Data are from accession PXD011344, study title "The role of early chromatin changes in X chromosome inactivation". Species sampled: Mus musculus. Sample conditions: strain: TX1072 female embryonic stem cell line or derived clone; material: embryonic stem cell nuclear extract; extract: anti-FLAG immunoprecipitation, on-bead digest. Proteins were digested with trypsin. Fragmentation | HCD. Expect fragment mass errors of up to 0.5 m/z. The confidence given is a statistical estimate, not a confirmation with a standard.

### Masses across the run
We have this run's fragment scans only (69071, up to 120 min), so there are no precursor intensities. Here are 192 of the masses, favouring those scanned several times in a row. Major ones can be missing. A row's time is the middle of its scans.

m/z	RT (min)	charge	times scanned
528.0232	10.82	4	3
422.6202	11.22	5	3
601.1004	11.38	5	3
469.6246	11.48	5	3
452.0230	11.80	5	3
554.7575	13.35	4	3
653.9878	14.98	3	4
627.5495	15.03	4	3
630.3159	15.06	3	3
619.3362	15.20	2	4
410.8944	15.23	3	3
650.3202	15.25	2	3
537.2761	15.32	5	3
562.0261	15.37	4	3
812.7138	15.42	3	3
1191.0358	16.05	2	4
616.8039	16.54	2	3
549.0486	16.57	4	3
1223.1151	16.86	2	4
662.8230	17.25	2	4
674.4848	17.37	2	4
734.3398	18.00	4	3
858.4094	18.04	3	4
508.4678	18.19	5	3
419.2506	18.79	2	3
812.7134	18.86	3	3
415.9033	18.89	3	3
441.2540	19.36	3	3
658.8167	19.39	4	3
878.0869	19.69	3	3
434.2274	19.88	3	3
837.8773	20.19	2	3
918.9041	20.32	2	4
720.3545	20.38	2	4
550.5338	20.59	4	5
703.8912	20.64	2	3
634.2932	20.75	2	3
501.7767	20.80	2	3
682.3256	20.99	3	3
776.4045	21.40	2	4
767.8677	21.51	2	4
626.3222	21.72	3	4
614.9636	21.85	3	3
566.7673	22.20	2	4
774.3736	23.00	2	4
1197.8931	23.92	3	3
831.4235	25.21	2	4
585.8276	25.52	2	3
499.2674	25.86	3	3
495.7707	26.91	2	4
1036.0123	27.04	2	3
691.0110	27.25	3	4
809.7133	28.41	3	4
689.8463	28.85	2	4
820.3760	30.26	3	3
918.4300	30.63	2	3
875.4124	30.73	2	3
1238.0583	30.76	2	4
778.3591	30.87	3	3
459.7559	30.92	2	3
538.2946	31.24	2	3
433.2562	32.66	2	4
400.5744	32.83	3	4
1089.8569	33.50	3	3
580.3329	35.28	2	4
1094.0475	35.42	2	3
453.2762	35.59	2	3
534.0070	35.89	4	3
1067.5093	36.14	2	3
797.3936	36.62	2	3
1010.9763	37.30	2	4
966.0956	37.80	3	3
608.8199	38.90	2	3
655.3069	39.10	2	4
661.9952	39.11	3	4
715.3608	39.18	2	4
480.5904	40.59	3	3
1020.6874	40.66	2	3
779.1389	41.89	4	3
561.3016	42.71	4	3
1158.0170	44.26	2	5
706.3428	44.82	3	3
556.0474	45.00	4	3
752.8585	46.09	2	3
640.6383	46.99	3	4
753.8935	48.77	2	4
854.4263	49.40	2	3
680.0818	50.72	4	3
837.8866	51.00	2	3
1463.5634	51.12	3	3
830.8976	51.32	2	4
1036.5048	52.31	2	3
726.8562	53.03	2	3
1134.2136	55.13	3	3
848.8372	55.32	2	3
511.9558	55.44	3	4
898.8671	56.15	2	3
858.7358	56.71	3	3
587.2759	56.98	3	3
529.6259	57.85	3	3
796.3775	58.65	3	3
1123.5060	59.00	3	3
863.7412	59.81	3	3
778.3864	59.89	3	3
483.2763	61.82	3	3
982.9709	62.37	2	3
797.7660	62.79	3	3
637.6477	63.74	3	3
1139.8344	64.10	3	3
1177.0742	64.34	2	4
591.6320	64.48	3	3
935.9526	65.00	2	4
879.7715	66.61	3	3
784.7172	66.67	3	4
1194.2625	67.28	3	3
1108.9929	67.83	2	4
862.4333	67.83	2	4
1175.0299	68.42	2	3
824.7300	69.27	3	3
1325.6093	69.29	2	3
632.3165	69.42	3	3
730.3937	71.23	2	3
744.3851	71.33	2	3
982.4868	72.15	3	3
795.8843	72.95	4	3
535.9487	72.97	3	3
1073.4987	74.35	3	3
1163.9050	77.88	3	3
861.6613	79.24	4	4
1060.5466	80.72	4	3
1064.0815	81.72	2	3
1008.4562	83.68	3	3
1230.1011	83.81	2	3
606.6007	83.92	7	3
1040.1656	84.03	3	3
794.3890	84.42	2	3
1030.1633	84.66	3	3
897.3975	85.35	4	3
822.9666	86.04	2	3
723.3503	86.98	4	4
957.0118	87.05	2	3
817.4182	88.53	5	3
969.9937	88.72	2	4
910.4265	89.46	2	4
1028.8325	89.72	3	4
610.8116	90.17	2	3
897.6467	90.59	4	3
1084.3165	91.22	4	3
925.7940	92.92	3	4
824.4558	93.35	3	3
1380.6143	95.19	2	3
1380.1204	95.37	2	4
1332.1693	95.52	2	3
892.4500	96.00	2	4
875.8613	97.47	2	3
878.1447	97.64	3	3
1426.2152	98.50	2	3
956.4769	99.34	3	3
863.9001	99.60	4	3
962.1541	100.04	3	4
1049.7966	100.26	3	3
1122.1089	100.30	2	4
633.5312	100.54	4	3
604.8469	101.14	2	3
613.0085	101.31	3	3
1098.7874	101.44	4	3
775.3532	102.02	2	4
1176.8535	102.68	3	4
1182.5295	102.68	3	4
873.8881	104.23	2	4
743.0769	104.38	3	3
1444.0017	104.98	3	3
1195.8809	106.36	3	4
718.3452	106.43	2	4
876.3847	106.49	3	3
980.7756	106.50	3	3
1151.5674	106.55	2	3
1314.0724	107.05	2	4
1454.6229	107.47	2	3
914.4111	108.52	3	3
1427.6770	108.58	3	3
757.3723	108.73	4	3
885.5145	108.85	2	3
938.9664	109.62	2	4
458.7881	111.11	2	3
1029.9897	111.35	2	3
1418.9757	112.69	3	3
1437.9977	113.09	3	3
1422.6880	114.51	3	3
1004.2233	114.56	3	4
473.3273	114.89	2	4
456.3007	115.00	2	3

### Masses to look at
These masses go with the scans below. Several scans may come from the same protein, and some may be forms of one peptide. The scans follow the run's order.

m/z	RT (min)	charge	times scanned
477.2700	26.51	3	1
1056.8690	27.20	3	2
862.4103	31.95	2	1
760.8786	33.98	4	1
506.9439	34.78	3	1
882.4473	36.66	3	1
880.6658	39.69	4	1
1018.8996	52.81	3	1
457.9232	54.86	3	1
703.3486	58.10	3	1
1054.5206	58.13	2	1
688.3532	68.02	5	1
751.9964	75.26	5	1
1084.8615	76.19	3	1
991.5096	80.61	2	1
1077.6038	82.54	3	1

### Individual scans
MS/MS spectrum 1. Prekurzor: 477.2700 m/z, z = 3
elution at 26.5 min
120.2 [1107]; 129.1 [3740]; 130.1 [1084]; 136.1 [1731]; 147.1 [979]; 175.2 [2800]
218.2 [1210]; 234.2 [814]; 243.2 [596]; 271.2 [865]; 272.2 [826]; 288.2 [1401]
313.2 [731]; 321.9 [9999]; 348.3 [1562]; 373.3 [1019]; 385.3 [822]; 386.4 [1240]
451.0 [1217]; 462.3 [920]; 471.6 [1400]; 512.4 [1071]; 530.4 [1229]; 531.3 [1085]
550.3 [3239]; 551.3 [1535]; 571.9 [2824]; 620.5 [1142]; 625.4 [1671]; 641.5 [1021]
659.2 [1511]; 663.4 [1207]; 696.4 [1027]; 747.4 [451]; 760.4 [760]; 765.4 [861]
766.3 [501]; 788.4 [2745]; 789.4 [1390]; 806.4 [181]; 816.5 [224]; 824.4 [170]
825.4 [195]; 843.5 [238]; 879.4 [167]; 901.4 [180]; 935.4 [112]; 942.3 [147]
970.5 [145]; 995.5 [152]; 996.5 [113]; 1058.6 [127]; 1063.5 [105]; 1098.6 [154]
ID: MRIEEEIRVVR - confident
Peak annotations:
mz,ion
175.2,y1
271.2,b2-NH3
288.2,b2
321.9,y5++
373.3,y3
451.0,y7++
471.6,precursor-H2O+++
512.4,y4-NH3 or b4-H2O
530.4,b4
571.9,y9++
659.2,b5
788.4,b6
789.4,b6 iso1
901.4,b7

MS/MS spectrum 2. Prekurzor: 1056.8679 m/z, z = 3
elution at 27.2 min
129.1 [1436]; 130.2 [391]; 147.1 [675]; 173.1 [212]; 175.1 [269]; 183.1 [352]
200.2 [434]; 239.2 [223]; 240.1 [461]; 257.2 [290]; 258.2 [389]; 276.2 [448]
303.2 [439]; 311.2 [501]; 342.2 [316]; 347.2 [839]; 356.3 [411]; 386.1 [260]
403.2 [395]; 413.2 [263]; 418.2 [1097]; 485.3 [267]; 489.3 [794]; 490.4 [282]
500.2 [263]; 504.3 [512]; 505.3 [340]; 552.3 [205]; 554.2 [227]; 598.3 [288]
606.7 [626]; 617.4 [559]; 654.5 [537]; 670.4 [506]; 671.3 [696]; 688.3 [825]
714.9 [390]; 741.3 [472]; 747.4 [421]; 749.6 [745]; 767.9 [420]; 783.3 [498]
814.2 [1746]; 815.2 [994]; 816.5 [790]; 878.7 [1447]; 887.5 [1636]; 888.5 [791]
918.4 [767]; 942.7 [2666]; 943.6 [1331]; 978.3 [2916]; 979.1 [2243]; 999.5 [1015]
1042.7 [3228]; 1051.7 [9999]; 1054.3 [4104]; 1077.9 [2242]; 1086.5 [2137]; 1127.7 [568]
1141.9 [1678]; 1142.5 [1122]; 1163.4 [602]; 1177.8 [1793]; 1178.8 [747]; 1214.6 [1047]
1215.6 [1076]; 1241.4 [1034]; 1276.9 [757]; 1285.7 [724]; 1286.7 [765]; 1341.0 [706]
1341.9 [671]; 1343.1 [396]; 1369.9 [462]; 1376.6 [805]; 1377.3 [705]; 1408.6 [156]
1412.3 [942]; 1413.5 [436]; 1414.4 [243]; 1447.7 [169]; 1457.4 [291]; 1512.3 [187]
ID: KQVEEAERLKQSAEEQAQAQAQAQAAAEK - confident
Peak annotations:
mz,ion
129.1,y1-H2O or b2++
147.1,y1
239.2,b2-H2O
240.1,b2-NH3
257.2,b2
258.2,y2-H2O
276.2,y2
347.2,y3
356.3,b3
418.2,y4
485.3,b4
489.3,y5
490.4,y5 iso1
617.4,y6
688.3,y7
749.6,b13++
814.2,b14++
816.5,y8
878.7,b15++
887.5,y9
888.5,y9 iso1
942.7,b16++
978.3,b17++
1051.7,precursor-NH3+++
1077.9,b19++
1086.5,y11
1141.9,b20++
1214.6,y12
1241.4,b22++
1276.9,b23++
1285.7,y13
1376.6,b25++

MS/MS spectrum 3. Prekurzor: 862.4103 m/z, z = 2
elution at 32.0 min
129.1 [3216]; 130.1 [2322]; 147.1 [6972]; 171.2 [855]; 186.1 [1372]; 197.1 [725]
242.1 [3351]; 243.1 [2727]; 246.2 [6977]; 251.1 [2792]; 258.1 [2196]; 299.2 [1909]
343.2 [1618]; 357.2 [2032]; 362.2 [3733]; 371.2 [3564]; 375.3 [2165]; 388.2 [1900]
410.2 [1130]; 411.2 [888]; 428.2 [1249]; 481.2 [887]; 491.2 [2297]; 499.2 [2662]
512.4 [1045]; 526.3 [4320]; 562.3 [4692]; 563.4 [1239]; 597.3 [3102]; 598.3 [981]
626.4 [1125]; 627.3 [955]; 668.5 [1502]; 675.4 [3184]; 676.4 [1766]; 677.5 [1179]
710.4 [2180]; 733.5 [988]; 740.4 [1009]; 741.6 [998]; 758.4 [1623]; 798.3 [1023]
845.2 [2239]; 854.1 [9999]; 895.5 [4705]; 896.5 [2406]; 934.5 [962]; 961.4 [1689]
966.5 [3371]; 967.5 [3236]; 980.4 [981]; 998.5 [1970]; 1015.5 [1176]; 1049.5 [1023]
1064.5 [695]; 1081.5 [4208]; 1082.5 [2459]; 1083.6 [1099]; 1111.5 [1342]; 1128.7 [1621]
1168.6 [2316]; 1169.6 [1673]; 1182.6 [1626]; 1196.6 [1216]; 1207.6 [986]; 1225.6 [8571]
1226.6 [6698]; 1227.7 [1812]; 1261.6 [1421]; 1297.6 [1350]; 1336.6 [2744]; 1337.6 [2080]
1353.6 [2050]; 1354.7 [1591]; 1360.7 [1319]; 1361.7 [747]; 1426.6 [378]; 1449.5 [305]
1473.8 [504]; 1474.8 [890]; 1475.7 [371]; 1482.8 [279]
ID: AGLEQGSDAGYLAESQK - confident
Peak annotations:
mz,ion
129.1,b2 or y1-H2O
147.1,y1
242.1,b3
258.1,y2-NH3
343.2,a4
362.2,y3
371.2,b4
481.2,b5-H2O
491.2,y4
499.2,b5
562.3,y5
563.4,y5 iso1
626.4,b7-NH3
675.4,y6
676.4,y6 iso1
740.4,b8-H2O
758.4,b8
798.3,y15++
895.5,y8
896.5,y8 iso1
966.5,y9
1049.5,b11
1064.5,y10-NH3
1081.5,y10
1082.5,y10 iso1
1168.6,y11
1169.6,y11 iso1
1207.6,y12-H2O
1225.6,y12
1226.6,y12 iso1
1336.6,y13-NH3
1337.6,y13-NH3 iso1
1353.6,y13
1354.7,y13 iso1
1449.5,b15
1482.8,y14

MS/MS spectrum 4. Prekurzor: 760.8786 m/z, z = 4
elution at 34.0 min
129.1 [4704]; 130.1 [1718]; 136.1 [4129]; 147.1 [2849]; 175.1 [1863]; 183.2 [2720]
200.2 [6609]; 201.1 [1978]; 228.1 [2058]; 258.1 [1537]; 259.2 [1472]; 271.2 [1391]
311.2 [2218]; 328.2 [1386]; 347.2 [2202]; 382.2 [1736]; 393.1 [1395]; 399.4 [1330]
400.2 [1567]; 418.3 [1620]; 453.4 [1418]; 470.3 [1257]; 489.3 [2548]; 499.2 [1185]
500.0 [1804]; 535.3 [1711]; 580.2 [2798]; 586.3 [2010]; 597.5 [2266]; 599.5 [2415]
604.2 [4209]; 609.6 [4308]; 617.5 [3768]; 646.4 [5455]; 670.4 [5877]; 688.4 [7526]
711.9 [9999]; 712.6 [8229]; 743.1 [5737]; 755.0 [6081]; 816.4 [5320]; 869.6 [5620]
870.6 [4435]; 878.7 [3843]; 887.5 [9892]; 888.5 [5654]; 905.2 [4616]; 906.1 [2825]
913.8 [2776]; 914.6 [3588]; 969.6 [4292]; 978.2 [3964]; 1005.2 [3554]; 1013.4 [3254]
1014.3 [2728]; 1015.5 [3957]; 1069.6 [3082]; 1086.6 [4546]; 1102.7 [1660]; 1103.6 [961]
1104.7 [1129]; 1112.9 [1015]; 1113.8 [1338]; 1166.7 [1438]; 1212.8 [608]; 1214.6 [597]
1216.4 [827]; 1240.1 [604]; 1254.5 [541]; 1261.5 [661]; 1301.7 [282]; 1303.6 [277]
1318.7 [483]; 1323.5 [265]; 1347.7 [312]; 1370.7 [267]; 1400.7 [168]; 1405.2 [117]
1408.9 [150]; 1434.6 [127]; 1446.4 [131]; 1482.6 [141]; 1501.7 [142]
Relative to scan 2, the neutral mass is about 128.10 Da lighter. The peaks in common include that scan's y4, y5, y6, y7, y8, y9, y11 and y12. Moved by the same mass, divided by the ion's charge: that scan's b3 to 228.1 (b2 here), b16++ to 878.7 (b15++ here), b17++ to 913.8 (b16++ here), b19++ to 1013.4 (b18++ here), b23++ to 1212.8 (b22++ here).
ID: QVEEAERLKQSAEEQAQAQAQAQAAAEK - confident
Peak annotations:
mz,ion
129.1,y1-H2O
147.1,y1
200.2,a2
228.1,b2
258.1,y2-H2O
347.2,y3
400.2,y4-H2O
418.3,y4
489.3,y5
586.3,b15+++
617.5,y6
688.4,y7
816.4,y8
878.7,b15++
887.5,y9
888.5,y9 iso1
913.8,b16++
978.2,b17++
1013.4,b18++
1015.5,y10
1086.6,y11
1112.9,b20++
1212.8,b22++
1214.6,y12
1347.7,b25++

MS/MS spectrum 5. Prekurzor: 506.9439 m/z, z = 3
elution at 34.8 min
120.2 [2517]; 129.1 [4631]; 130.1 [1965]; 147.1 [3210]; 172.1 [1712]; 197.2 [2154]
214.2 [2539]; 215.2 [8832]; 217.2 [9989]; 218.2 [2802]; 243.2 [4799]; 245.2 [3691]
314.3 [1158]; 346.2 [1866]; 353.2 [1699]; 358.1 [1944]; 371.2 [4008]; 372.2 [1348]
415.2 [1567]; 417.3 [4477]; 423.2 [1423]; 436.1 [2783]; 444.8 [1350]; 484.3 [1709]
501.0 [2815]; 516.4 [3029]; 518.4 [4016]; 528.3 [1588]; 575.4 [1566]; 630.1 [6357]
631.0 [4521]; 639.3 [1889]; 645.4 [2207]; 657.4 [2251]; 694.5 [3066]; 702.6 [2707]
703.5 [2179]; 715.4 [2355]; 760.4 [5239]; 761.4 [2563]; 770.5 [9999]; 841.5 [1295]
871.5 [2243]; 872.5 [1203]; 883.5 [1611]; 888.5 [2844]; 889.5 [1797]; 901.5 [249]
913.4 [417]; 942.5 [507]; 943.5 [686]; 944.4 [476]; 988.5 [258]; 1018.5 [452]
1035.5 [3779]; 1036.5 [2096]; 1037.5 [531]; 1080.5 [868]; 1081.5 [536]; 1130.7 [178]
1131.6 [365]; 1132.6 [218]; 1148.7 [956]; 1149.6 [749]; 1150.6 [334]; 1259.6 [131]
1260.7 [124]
ID: LEQLFQDEVAKAK - confident
Peak annotations:
mz,ion
120.2,immonium F
129.1,y1-H2O
147.1,y1
215.2,a2
218.2,y2
243.2,b2
314.3,y6-H2O++
346.2,y3
353.2,b3-H2O
371.2,b3
372.2,b3 iso1
417.3,y4
444.8,y8++
484.3,b4
501.0,precursor-H2O+++
516.4,y5
518.4,y9++
639.3,y11++
645.4,y6
694.5,y12-H2O++
760.4,y7
761.4,y7 iso1
871.5,y8-NH3
872.5,y8-NH3 iso1
888.5,y8
889.5,y8 iso1
1018.5,y9-NH3
1035.5,y9
1036.5,y9 iso1
1130.7,y10-H2O
1131.6,y10-NH3
1132.6,y10-NH3 iso1
1148.7,y10
1149.6,y10 iso1

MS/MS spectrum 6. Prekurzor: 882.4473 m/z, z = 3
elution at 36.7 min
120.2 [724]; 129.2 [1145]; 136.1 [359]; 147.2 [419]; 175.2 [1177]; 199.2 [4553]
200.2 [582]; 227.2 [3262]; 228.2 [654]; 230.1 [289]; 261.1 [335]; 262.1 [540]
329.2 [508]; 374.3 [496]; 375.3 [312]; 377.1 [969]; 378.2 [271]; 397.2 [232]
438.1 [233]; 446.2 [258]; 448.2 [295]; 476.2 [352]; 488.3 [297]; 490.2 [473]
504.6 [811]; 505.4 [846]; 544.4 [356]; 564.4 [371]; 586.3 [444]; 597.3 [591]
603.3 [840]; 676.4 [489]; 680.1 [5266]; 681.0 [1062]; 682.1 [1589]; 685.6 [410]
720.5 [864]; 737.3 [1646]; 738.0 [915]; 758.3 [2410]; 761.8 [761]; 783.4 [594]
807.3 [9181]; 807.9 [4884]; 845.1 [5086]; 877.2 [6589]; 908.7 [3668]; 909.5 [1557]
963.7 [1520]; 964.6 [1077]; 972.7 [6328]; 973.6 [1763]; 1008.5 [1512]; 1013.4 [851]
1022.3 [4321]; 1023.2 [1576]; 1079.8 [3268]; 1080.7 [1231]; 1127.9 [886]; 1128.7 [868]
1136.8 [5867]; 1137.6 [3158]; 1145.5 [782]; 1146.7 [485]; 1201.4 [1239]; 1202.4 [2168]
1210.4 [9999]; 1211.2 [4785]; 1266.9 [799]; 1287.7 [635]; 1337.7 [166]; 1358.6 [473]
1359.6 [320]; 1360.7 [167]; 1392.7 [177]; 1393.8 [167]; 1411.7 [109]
ID: LLFNDVQTLKDGRHPQGEQMYR - confident
Peak annotations:
mz,ion
120.2,immonium F
136.1,immonium Y
175.2,y1
199.2,a2
227.2,b2
374.3,b3
488.3,b4
504.6,y8++
586.3,b5-NH3
597.3,y4
603.3,b5
680.1,y11++
682.1,y17+++
720.5,y18+++ or b19-H2O+++
737.3,y12++
758.3,y19+++
783.4,y6
807.3,y20+++
845.1,y21+++
908.7,y15++
963.7,y16-H2O++
972.7,y16++
1008.5,y8
1013.4,y17-H2O++ or y17-NH3++
1022.3,y17++
1079.8,y18++
1136.8,y19++
1145.5,y9
1146.7,y9 iso1
1201.4,y20-H2O++ or y20-NH3++
1210.4,y20++
1266.9,y21++
1287.7,b11
1358.6,y11
1359.6,y11 iso1

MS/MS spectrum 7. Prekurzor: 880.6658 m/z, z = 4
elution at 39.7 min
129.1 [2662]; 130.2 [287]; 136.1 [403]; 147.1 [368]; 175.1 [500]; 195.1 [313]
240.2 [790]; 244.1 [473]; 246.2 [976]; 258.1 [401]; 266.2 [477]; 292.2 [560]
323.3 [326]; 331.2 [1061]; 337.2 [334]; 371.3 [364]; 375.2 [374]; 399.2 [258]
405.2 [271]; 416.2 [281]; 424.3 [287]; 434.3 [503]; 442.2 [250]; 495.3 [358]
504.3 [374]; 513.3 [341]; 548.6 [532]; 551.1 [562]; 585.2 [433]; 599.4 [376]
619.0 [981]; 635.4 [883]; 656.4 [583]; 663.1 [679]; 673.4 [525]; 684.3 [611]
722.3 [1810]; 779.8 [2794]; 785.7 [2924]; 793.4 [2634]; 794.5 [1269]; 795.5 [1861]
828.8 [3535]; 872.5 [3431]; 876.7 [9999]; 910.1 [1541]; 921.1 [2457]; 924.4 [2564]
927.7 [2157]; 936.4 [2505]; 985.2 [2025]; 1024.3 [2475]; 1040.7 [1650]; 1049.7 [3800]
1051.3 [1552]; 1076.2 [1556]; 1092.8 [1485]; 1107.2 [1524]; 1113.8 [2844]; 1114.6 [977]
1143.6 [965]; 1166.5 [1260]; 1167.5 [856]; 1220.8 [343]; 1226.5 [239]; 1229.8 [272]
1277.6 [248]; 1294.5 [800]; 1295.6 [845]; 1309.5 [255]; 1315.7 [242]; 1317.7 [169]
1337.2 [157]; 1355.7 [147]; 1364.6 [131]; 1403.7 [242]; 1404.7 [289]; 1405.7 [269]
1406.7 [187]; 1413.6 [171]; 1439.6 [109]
ID: QLREEQQRQQQQMEQEKQELMASMEEAR - confident
Peak annotations:
mz,ion
175.1,y1
246.2,y2
375.2,y3
504.3,y4
635.4,y5
656.4,b5
663.1,b10++
722.3,y6
785.7,b18+++
793.4,y7
794.5,y7 iso1
828.8,b19+++
910.1,b21+++
921.1,b14++
924.4,y8
985.2,b15++
1040.7,b16-H2O++ or a8
1049.7,b16++
1113.8,b17++
1166.5,y10
1167.5,y10 iso1
1226.5,y20++
1277.6,y11-NH3
1294.5,y11
1295.6,y21-H2O++
1404.7,y12-H2O

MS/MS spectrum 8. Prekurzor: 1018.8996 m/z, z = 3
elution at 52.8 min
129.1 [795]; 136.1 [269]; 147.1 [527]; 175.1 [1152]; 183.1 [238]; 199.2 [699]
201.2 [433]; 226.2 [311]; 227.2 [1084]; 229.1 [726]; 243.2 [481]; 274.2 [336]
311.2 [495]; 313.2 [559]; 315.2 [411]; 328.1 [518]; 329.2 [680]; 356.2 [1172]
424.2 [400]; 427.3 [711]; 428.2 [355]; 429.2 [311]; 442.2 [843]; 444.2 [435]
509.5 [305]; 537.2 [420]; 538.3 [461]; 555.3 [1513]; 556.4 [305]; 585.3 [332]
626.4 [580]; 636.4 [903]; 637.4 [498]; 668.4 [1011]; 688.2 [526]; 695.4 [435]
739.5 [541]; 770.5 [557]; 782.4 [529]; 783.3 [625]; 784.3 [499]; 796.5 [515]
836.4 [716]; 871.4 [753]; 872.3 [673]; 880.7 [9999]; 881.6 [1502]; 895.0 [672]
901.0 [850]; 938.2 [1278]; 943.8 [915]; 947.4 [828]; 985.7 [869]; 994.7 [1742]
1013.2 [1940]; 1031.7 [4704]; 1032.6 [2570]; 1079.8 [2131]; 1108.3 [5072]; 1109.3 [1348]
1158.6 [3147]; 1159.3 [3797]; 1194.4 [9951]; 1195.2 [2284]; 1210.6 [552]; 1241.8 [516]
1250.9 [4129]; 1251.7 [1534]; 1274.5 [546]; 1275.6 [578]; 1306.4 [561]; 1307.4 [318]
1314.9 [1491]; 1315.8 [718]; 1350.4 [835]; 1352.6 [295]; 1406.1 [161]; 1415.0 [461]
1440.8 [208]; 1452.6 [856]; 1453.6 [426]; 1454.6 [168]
ID: LLEAQIATGGIIDPVHSHRVPVDVAYKR - confident
Peak annotations:
mz,ion
136.1,immonium Y
175.1,y1
199.2,a2
227.2,b2
328.1,a3
356.2,b3
427.3,b4
538.3,b5-NH3
555.3,b5
556.4,b5 iso1
636.4,y5
637.4,y5 iso1
668.4,b6
739.5,b7
782.4,y13++
880.7,y15++
938.2,y16++
943.8,y26+++
947.4,y8
985.7,y17-H2O++
994.7,y17++
1013.2,precursor-H2O+++
1079.8,y19++
1108.3,y20++
1158.6,y21++
1194.4,y22++
1250.9,y23++
1314.9,y24++
1350.4,y25++
1415.0,y26++
1440.8,b27++

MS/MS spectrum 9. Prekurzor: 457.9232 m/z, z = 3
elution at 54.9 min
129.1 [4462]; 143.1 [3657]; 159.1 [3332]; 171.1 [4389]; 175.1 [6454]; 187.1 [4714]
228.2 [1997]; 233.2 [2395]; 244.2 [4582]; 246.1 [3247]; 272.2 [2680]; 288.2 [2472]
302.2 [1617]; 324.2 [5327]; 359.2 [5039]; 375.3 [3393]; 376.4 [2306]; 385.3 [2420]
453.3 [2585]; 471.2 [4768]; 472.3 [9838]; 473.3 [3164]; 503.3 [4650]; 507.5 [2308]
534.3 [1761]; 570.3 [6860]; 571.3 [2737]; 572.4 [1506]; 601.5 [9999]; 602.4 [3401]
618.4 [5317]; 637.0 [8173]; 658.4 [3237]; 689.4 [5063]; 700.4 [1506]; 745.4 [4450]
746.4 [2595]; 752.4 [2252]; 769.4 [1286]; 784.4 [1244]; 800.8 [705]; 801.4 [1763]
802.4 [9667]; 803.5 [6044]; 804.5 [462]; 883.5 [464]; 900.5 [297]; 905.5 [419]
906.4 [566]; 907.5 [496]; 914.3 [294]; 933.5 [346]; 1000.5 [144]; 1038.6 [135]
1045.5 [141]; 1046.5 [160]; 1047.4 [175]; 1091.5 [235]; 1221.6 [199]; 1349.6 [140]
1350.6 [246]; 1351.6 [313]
ID: VAGMLMPLDRLR - confident
Peak annotations:
mz,ion
143.1,a2
171.1,b2
175.1,y1
228.2,b3
288.2,y2
302.2,b6++
359.2,b4
385.3,y6++
472.3,b5
473.3,b5 iso1
507.5,y8++
601.5,y10++
637.0,y11++
700.4,b7
752.4,y6-NH3
769.4,y6
883.5,y7-NH3
900.5,y7

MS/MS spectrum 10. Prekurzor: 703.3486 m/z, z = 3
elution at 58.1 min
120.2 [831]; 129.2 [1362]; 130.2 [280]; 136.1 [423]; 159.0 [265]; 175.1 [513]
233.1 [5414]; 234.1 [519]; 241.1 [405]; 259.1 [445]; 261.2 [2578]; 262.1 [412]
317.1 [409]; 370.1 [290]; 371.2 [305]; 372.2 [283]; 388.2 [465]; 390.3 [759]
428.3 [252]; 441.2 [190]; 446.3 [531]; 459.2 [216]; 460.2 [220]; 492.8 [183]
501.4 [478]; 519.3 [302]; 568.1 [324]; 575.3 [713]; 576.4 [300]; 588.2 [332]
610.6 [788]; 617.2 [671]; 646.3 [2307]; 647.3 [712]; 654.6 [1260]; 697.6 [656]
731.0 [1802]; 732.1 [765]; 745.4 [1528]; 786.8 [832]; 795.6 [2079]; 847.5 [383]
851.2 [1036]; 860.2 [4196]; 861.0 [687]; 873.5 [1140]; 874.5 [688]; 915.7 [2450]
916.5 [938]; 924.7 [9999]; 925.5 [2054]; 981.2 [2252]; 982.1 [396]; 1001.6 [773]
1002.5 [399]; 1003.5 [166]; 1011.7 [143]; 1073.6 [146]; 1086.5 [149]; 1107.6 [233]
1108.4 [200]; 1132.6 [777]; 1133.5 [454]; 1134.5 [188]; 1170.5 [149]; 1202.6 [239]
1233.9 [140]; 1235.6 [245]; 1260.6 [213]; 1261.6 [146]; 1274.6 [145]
ID: FLEEEAEKMKQVAEEAAR - confident
Peak annotations:
mz,ion
120.2,immonium F
175.1,y1
233.1,a2
261.2,b2
317.1,y3
390.3,b3
428.3,y4-H2O
446.3,y4
519.3,b4
575.3,y5
576.4,y5 iso1
646.3,y6
647.3,y6 iso1
654.6,y17+++
731.0,y13++
745.4,y7
786.8,y14-H2O++ or y14-NH3++
795.6,y14++
851.2,y15-H2O++
860.2,y15++
873.5,y8
874.5,y8 iso1
915.7,y16-H2O++
924.7,y16++
981.2,y17++
1001.6,y9
1002.5,y9 iso1
1107.6,b9
1108.4,b9 iso1
1132.6,y10
1133.5,y10 iso1
1235.6,b10
1260.6,y11
1261.6,y11 iso1

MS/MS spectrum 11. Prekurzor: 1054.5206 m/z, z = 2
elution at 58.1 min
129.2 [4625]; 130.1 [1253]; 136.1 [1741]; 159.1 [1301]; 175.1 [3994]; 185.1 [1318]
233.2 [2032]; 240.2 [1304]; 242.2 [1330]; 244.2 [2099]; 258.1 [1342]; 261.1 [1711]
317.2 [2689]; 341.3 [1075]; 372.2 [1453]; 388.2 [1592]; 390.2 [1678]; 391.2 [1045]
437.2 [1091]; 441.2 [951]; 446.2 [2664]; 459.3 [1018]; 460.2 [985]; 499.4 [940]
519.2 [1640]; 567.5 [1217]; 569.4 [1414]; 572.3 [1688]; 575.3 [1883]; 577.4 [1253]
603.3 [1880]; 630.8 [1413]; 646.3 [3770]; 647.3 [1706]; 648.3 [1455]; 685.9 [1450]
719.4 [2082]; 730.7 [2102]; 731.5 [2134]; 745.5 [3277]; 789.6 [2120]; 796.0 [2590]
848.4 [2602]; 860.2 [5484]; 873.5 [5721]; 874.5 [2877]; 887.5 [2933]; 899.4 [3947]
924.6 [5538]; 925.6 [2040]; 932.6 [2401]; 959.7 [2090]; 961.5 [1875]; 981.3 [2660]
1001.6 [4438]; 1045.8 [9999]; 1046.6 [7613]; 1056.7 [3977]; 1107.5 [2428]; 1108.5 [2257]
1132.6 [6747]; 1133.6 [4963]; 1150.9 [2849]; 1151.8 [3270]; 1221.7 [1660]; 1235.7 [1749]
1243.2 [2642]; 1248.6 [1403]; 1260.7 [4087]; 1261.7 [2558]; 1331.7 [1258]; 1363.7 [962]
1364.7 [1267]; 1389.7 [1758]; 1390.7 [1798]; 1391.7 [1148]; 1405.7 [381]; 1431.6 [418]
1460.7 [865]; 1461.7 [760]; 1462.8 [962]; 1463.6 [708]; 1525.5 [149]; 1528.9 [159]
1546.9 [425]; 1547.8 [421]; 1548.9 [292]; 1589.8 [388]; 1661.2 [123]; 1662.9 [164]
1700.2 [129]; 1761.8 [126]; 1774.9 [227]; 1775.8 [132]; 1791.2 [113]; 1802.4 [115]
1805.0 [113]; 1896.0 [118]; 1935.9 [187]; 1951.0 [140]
The same neutral mass as scan 10, at another charge and at about the same time. Recurring here: scan 10's y7, y8, y9, y10, y11, y15++, y16++ and y17++.
ID: FLEEEAEKMKQVAEEAAR - confident
Peak annotations:
mz,ion
175.1,y1
233.2,a2
244.2,b2-NH3
261.1,b2
317.2,y3
372.2,b3-H2O
390.2,b3
446.2,y4
519.2,b4
575.3,y5
630.8,y11++
646.3,y6
647.3,y6 iso1
648.3,b5
719.4,b6
745.5,y7
848.4,b7
860.2,y15++
873.5,y8
874.5,y8 iso1
924.6,y16++
981.3,y17++
1001.6,y9
1045.8,precursor-H2O++
1107.5,b9
1132.6,y10
1133.6,y10 iso1
1235.7,b10
1260.7,y11
1261.7,y11 iso1
1363.7,b11
1389.7,y12
1390.7,y12 iso1
1460.7,y13
1461.7,y13 iso1
1462.8,b12
1463.6,b12 iso1
1589.8,y14
1662.9,b14
1774.9,b15-NH3
1775.8,b15-NH3 iso1

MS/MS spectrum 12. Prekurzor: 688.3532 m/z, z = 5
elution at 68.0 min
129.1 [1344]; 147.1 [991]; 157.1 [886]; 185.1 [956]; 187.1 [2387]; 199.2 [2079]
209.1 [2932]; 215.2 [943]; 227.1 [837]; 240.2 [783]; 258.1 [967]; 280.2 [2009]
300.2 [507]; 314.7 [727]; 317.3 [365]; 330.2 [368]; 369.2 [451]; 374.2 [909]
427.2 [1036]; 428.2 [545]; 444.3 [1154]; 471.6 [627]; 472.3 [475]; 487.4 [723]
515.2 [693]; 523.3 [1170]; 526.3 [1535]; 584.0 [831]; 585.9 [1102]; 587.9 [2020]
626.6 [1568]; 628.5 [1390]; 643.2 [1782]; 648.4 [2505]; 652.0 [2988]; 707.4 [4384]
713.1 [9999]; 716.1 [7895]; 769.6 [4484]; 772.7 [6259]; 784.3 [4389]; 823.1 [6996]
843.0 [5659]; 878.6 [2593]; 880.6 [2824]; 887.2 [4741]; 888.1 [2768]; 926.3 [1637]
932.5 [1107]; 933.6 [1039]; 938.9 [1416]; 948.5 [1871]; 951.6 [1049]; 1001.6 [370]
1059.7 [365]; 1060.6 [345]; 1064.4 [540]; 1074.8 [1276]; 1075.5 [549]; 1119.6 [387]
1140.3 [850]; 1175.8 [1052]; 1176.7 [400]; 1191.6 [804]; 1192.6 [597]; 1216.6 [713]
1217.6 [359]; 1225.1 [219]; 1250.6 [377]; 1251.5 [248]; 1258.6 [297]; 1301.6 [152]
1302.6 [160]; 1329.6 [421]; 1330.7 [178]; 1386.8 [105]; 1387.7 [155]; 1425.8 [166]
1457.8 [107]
ID: AHAFVVQQREEELQQTLQQEQNMLDRLR - confident
Peak annotations:
mz,ion
157.1,y1-H2O
209.1,b2
280.2,b3
427.2,b4
444.3,y3
523.3,y8++
526.3,b5
584.0,b10++
587.9,y9++
648.4,b11++
652.0,y10++
713.1,b12++ or b18+++
716.1,y11++
769.6,b13++
772.7,y12++
823.1,y13++
887.2,y14++
938.9,b16-H2O++ or y22+++
1059.7,b18-H2O++

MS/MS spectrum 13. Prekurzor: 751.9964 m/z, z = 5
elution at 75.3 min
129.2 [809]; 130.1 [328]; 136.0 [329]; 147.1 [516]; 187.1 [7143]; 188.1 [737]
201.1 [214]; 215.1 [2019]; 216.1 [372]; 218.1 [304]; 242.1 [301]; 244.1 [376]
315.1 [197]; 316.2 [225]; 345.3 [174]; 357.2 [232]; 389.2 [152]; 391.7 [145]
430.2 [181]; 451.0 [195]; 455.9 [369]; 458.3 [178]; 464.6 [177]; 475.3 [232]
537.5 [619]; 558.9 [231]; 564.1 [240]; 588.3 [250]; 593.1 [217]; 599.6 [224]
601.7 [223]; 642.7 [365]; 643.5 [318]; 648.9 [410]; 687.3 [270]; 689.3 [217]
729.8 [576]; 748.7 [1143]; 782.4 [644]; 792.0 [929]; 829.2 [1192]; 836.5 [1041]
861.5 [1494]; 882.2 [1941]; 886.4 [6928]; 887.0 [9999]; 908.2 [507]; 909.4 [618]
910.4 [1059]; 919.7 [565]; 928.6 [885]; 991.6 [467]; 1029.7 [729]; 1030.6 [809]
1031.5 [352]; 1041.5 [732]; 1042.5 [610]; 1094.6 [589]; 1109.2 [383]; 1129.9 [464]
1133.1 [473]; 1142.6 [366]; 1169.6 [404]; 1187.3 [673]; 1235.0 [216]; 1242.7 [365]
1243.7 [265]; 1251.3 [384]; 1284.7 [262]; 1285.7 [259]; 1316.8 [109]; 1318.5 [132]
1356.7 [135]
ID: TITVTRLEDLLQDAQDEKEQLNEYKGHLSGLAK - confident
Peak annotations:
mz,ion
129.2,y1-H2O
136.0,immonium Y
147.1,y1
187.1,a2
201.1,y2-NH3
215.1,b2
218.1,y2
316.2,b3
455.9,y9++
475.3,y5
588.3,y6
748.7,precursor-H2O^5
782.4,y8
792.0,y21+++
886.4,a8
908.2,y16++
910.4,y9
1142.6,b10
1187.3,y21++
1251.3,y22++

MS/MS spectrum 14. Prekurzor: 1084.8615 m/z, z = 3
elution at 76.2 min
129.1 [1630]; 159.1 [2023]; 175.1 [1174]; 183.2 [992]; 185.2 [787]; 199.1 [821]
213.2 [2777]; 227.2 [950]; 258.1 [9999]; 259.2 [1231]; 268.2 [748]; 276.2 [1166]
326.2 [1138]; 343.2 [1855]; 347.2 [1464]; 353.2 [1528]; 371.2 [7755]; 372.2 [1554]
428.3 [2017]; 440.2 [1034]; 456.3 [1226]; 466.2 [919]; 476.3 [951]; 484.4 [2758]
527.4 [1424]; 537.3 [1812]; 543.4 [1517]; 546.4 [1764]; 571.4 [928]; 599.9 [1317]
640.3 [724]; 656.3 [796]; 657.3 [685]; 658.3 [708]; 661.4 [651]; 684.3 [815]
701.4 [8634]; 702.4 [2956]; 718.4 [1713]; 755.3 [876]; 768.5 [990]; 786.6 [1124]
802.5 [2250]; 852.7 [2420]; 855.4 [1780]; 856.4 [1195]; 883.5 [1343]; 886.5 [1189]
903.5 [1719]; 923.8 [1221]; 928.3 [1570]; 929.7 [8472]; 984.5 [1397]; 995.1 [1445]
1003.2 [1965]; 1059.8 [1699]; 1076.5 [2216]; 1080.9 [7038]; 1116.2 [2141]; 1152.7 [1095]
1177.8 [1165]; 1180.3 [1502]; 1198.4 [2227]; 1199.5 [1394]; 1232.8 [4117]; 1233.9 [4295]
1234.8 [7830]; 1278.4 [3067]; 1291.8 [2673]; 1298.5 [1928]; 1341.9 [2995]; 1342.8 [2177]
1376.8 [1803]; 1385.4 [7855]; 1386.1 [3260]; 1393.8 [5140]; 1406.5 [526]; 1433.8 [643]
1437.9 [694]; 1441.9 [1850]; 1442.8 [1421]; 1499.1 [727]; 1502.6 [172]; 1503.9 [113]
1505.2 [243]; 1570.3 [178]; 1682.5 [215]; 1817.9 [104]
ID: SAVLISSKP[Oxidation]GCFVAGADINMLS[Dehydrated]SCTTPQEATR - fairly confident
Peak annotations:
mz,ion
159.1,b2
175.1,y1
258.1,b3
276.2,y2
347.2,y3
353.2,b4-H2O
371.2,b4
372.2,b4 iso1
466.2,b5-H2O
476.3,y4
484.4,b5
571.4,b6
640.3,b7-H2O
658.3,b7
684.3,y6-NH3
701.4,y6
702.4,y6 iso1
768.5,b8-H2O
802.5,y7
886.5,y8-NH3
903.5,y8
923.8,y27+++ or b19++
1076.5,y10-NH3
1080.9,b22++
1177.8,y23++
1233.9,y24++
1298.5,y25++
1341.9,y26++
1376.8,b14
1385.4,y27++
1406.5,y13
1433.8,b15
1441.9,y28++

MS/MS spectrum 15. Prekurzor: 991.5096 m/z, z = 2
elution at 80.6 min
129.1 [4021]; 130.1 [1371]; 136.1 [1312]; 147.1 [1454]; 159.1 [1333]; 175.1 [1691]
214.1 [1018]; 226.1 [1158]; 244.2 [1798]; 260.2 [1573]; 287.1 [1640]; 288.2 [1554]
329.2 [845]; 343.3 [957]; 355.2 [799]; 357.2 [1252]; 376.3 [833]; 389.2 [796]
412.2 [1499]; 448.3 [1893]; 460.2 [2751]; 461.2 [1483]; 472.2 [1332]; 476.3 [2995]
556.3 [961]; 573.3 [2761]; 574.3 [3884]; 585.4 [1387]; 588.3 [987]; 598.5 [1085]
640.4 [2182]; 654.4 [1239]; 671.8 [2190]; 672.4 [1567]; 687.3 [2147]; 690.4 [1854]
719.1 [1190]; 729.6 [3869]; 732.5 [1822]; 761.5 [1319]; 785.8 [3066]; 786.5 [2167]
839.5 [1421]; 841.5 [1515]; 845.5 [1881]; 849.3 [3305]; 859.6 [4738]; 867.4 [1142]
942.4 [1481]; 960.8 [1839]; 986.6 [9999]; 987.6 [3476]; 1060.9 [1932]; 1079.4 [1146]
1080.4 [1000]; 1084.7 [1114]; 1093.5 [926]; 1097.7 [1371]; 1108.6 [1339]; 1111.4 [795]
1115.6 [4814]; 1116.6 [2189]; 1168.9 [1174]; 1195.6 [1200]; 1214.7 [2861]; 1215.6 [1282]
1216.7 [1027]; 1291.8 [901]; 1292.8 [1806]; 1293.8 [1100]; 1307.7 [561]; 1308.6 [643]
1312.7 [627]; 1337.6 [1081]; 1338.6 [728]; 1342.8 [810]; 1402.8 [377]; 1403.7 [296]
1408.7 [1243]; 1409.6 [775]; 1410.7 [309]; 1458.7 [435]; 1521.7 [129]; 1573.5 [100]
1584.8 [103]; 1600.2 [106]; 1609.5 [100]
ID: QMTVLVHLADSDPTWLR - fairly confident
Peak annotations:
mz,ion
159.1,immonium W
175.1,y1
260.2,b2
343.3,b3-H2O
460.2,b4
556.3,b5-NH3
573.3,b5
598.5,b11++
654.4,b6-H2O or y5-H2O
672.4,y5 or b6
1108.6,b10
1195.6,b11
1292.8,b12-H2O or y11-H2O

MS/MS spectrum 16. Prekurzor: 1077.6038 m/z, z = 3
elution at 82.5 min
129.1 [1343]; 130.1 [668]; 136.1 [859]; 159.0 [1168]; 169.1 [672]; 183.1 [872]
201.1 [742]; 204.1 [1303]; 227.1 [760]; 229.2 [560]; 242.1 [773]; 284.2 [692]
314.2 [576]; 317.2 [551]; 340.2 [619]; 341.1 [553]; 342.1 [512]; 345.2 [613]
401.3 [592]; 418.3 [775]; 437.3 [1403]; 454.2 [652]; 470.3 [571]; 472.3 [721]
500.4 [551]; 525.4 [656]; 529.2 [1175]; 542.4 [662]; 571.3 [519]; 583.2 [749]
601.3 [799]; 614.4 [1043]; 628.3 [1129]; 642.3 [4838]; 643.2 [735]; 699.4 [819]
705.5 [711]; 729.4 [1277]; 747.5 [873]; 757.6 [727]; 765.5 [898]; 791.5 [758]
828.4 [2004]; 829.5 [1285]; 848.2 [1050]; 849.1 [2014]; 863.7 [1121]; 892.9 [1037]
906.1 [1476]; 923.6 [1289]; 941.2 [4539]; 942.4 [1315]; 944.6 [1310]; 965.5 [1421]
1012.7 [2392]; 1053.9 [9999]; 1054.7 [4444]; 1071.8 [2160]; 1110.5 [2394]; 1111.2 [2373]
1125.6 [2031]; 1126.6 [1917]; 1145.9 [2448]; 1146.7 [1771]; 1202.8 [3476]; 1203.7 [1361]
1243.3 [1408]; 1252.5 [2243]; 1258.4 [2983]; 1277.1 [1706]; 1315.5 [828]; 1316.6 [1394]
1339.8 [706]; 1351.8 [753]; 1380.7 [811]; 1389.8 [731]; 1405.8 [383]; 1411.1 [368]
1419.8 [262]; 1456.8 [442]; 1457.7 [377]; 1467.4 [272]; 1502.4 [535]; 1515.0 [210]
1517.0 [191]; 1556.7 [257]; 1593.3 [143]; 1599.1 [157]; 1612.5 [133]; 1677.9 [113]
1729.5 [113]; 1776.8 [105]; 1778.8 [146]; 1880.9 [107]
ID: LSAEAEKVLALPEPSPAAPTLRSELELTLGK - confident
Peak annotations:
mz,ion
129.1,y1-H2O
159.0,y3++
183.1,b2-H2O
201.1,b2
204.1,y2
317.2,y3
418.3,y4
454.2,b5-H2O
472.3,b5
583.2,b6-H2O
601.3,b6
642.3,y6-H2O
729.4,b7
828.4,b8
829.5,b8 iso1
848.2,y16++
923.6,b9-H2O
944.6,y27+++
1012.7,b10
1053.9,y20++
1071.8,precursor-H2O+++
1110.5,y21++
1125.6,b11
1145.9,y22++
1277.1,b25-H2O++
1315.5,y25++
1351.8,b13
1380.7,y26++
1456.8,y13

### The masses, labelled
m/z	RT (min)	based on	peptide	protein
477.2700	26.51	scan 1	MRIEEEIRVVR	Plec
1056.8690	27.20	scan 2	KQVEEAERLKQSAEEQAQAQAQAQAAAEK	Plec
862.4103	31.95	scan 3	AGLEQGSDAGYLAESQK	Hadha
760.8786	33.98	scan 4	QVEEAERLKQSAEEQAQAQAQAQAAAEK	Plec
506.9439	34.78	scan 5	LEQLFQDEVAKAK	Plec
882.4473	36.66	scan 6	LLFNDVQTLKDGRHPQGEQMYR	Plec
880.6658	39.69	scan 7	QLREEQQRQQQQMEQEKQELMASMEEAR	Plec
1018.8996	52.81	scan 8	LLEAQIATGGIIDPVHSHRVPVDVAYKR	Plec
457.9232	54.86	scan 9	VAGMLMPLDRLR	Plec
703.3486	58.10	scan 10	FLEEEAEKMKQVAEEAAR	Plec
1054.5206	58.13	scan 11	FLEEEAEKMKQVAEEAAR	Plec
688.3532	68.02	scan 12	AHAFVVQQREEELQQTLQQEQNMLDRLR	Plec
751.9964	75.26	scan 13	TITVTRLEDLLQDAQDEKEQLNEYKGHLSGLAK	Plec
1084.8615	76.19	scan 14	SAVLISSKP[Oxidation]GCFVAGADINMLS[Dehydrated]SCTTPQEATR	Hadha
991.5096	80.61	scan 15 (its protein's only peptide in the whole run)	QMTVLVHLADSDPTWLR	Mgat4e (rests on one peptide)
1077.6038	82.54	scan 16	LSAEAEKVLALPEPSPAAPTLRSELELTLGK	Plec

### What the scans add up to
- Scans 1, 2, 4, 5, 6, 7, 8, 9, 10, 11, 12, 13 and 16: 12 peptides of Plectin (Plec, Q9QXS1). These scans cover residues 2-13, 599-620, 899-931, 1188-1218, 1593-1603, 2198-2225, 2254-2282, 2410-2427, 2661-2701 and 2949-2976 of its 4691 residues.
- Scans 3 and 14: 2 peptides of Trifunctional enzyme subunit alpha, mitochondrial (Hadha, Q8BMS1). These scans cover residues 87-118 and 310-326 of its 763 residues.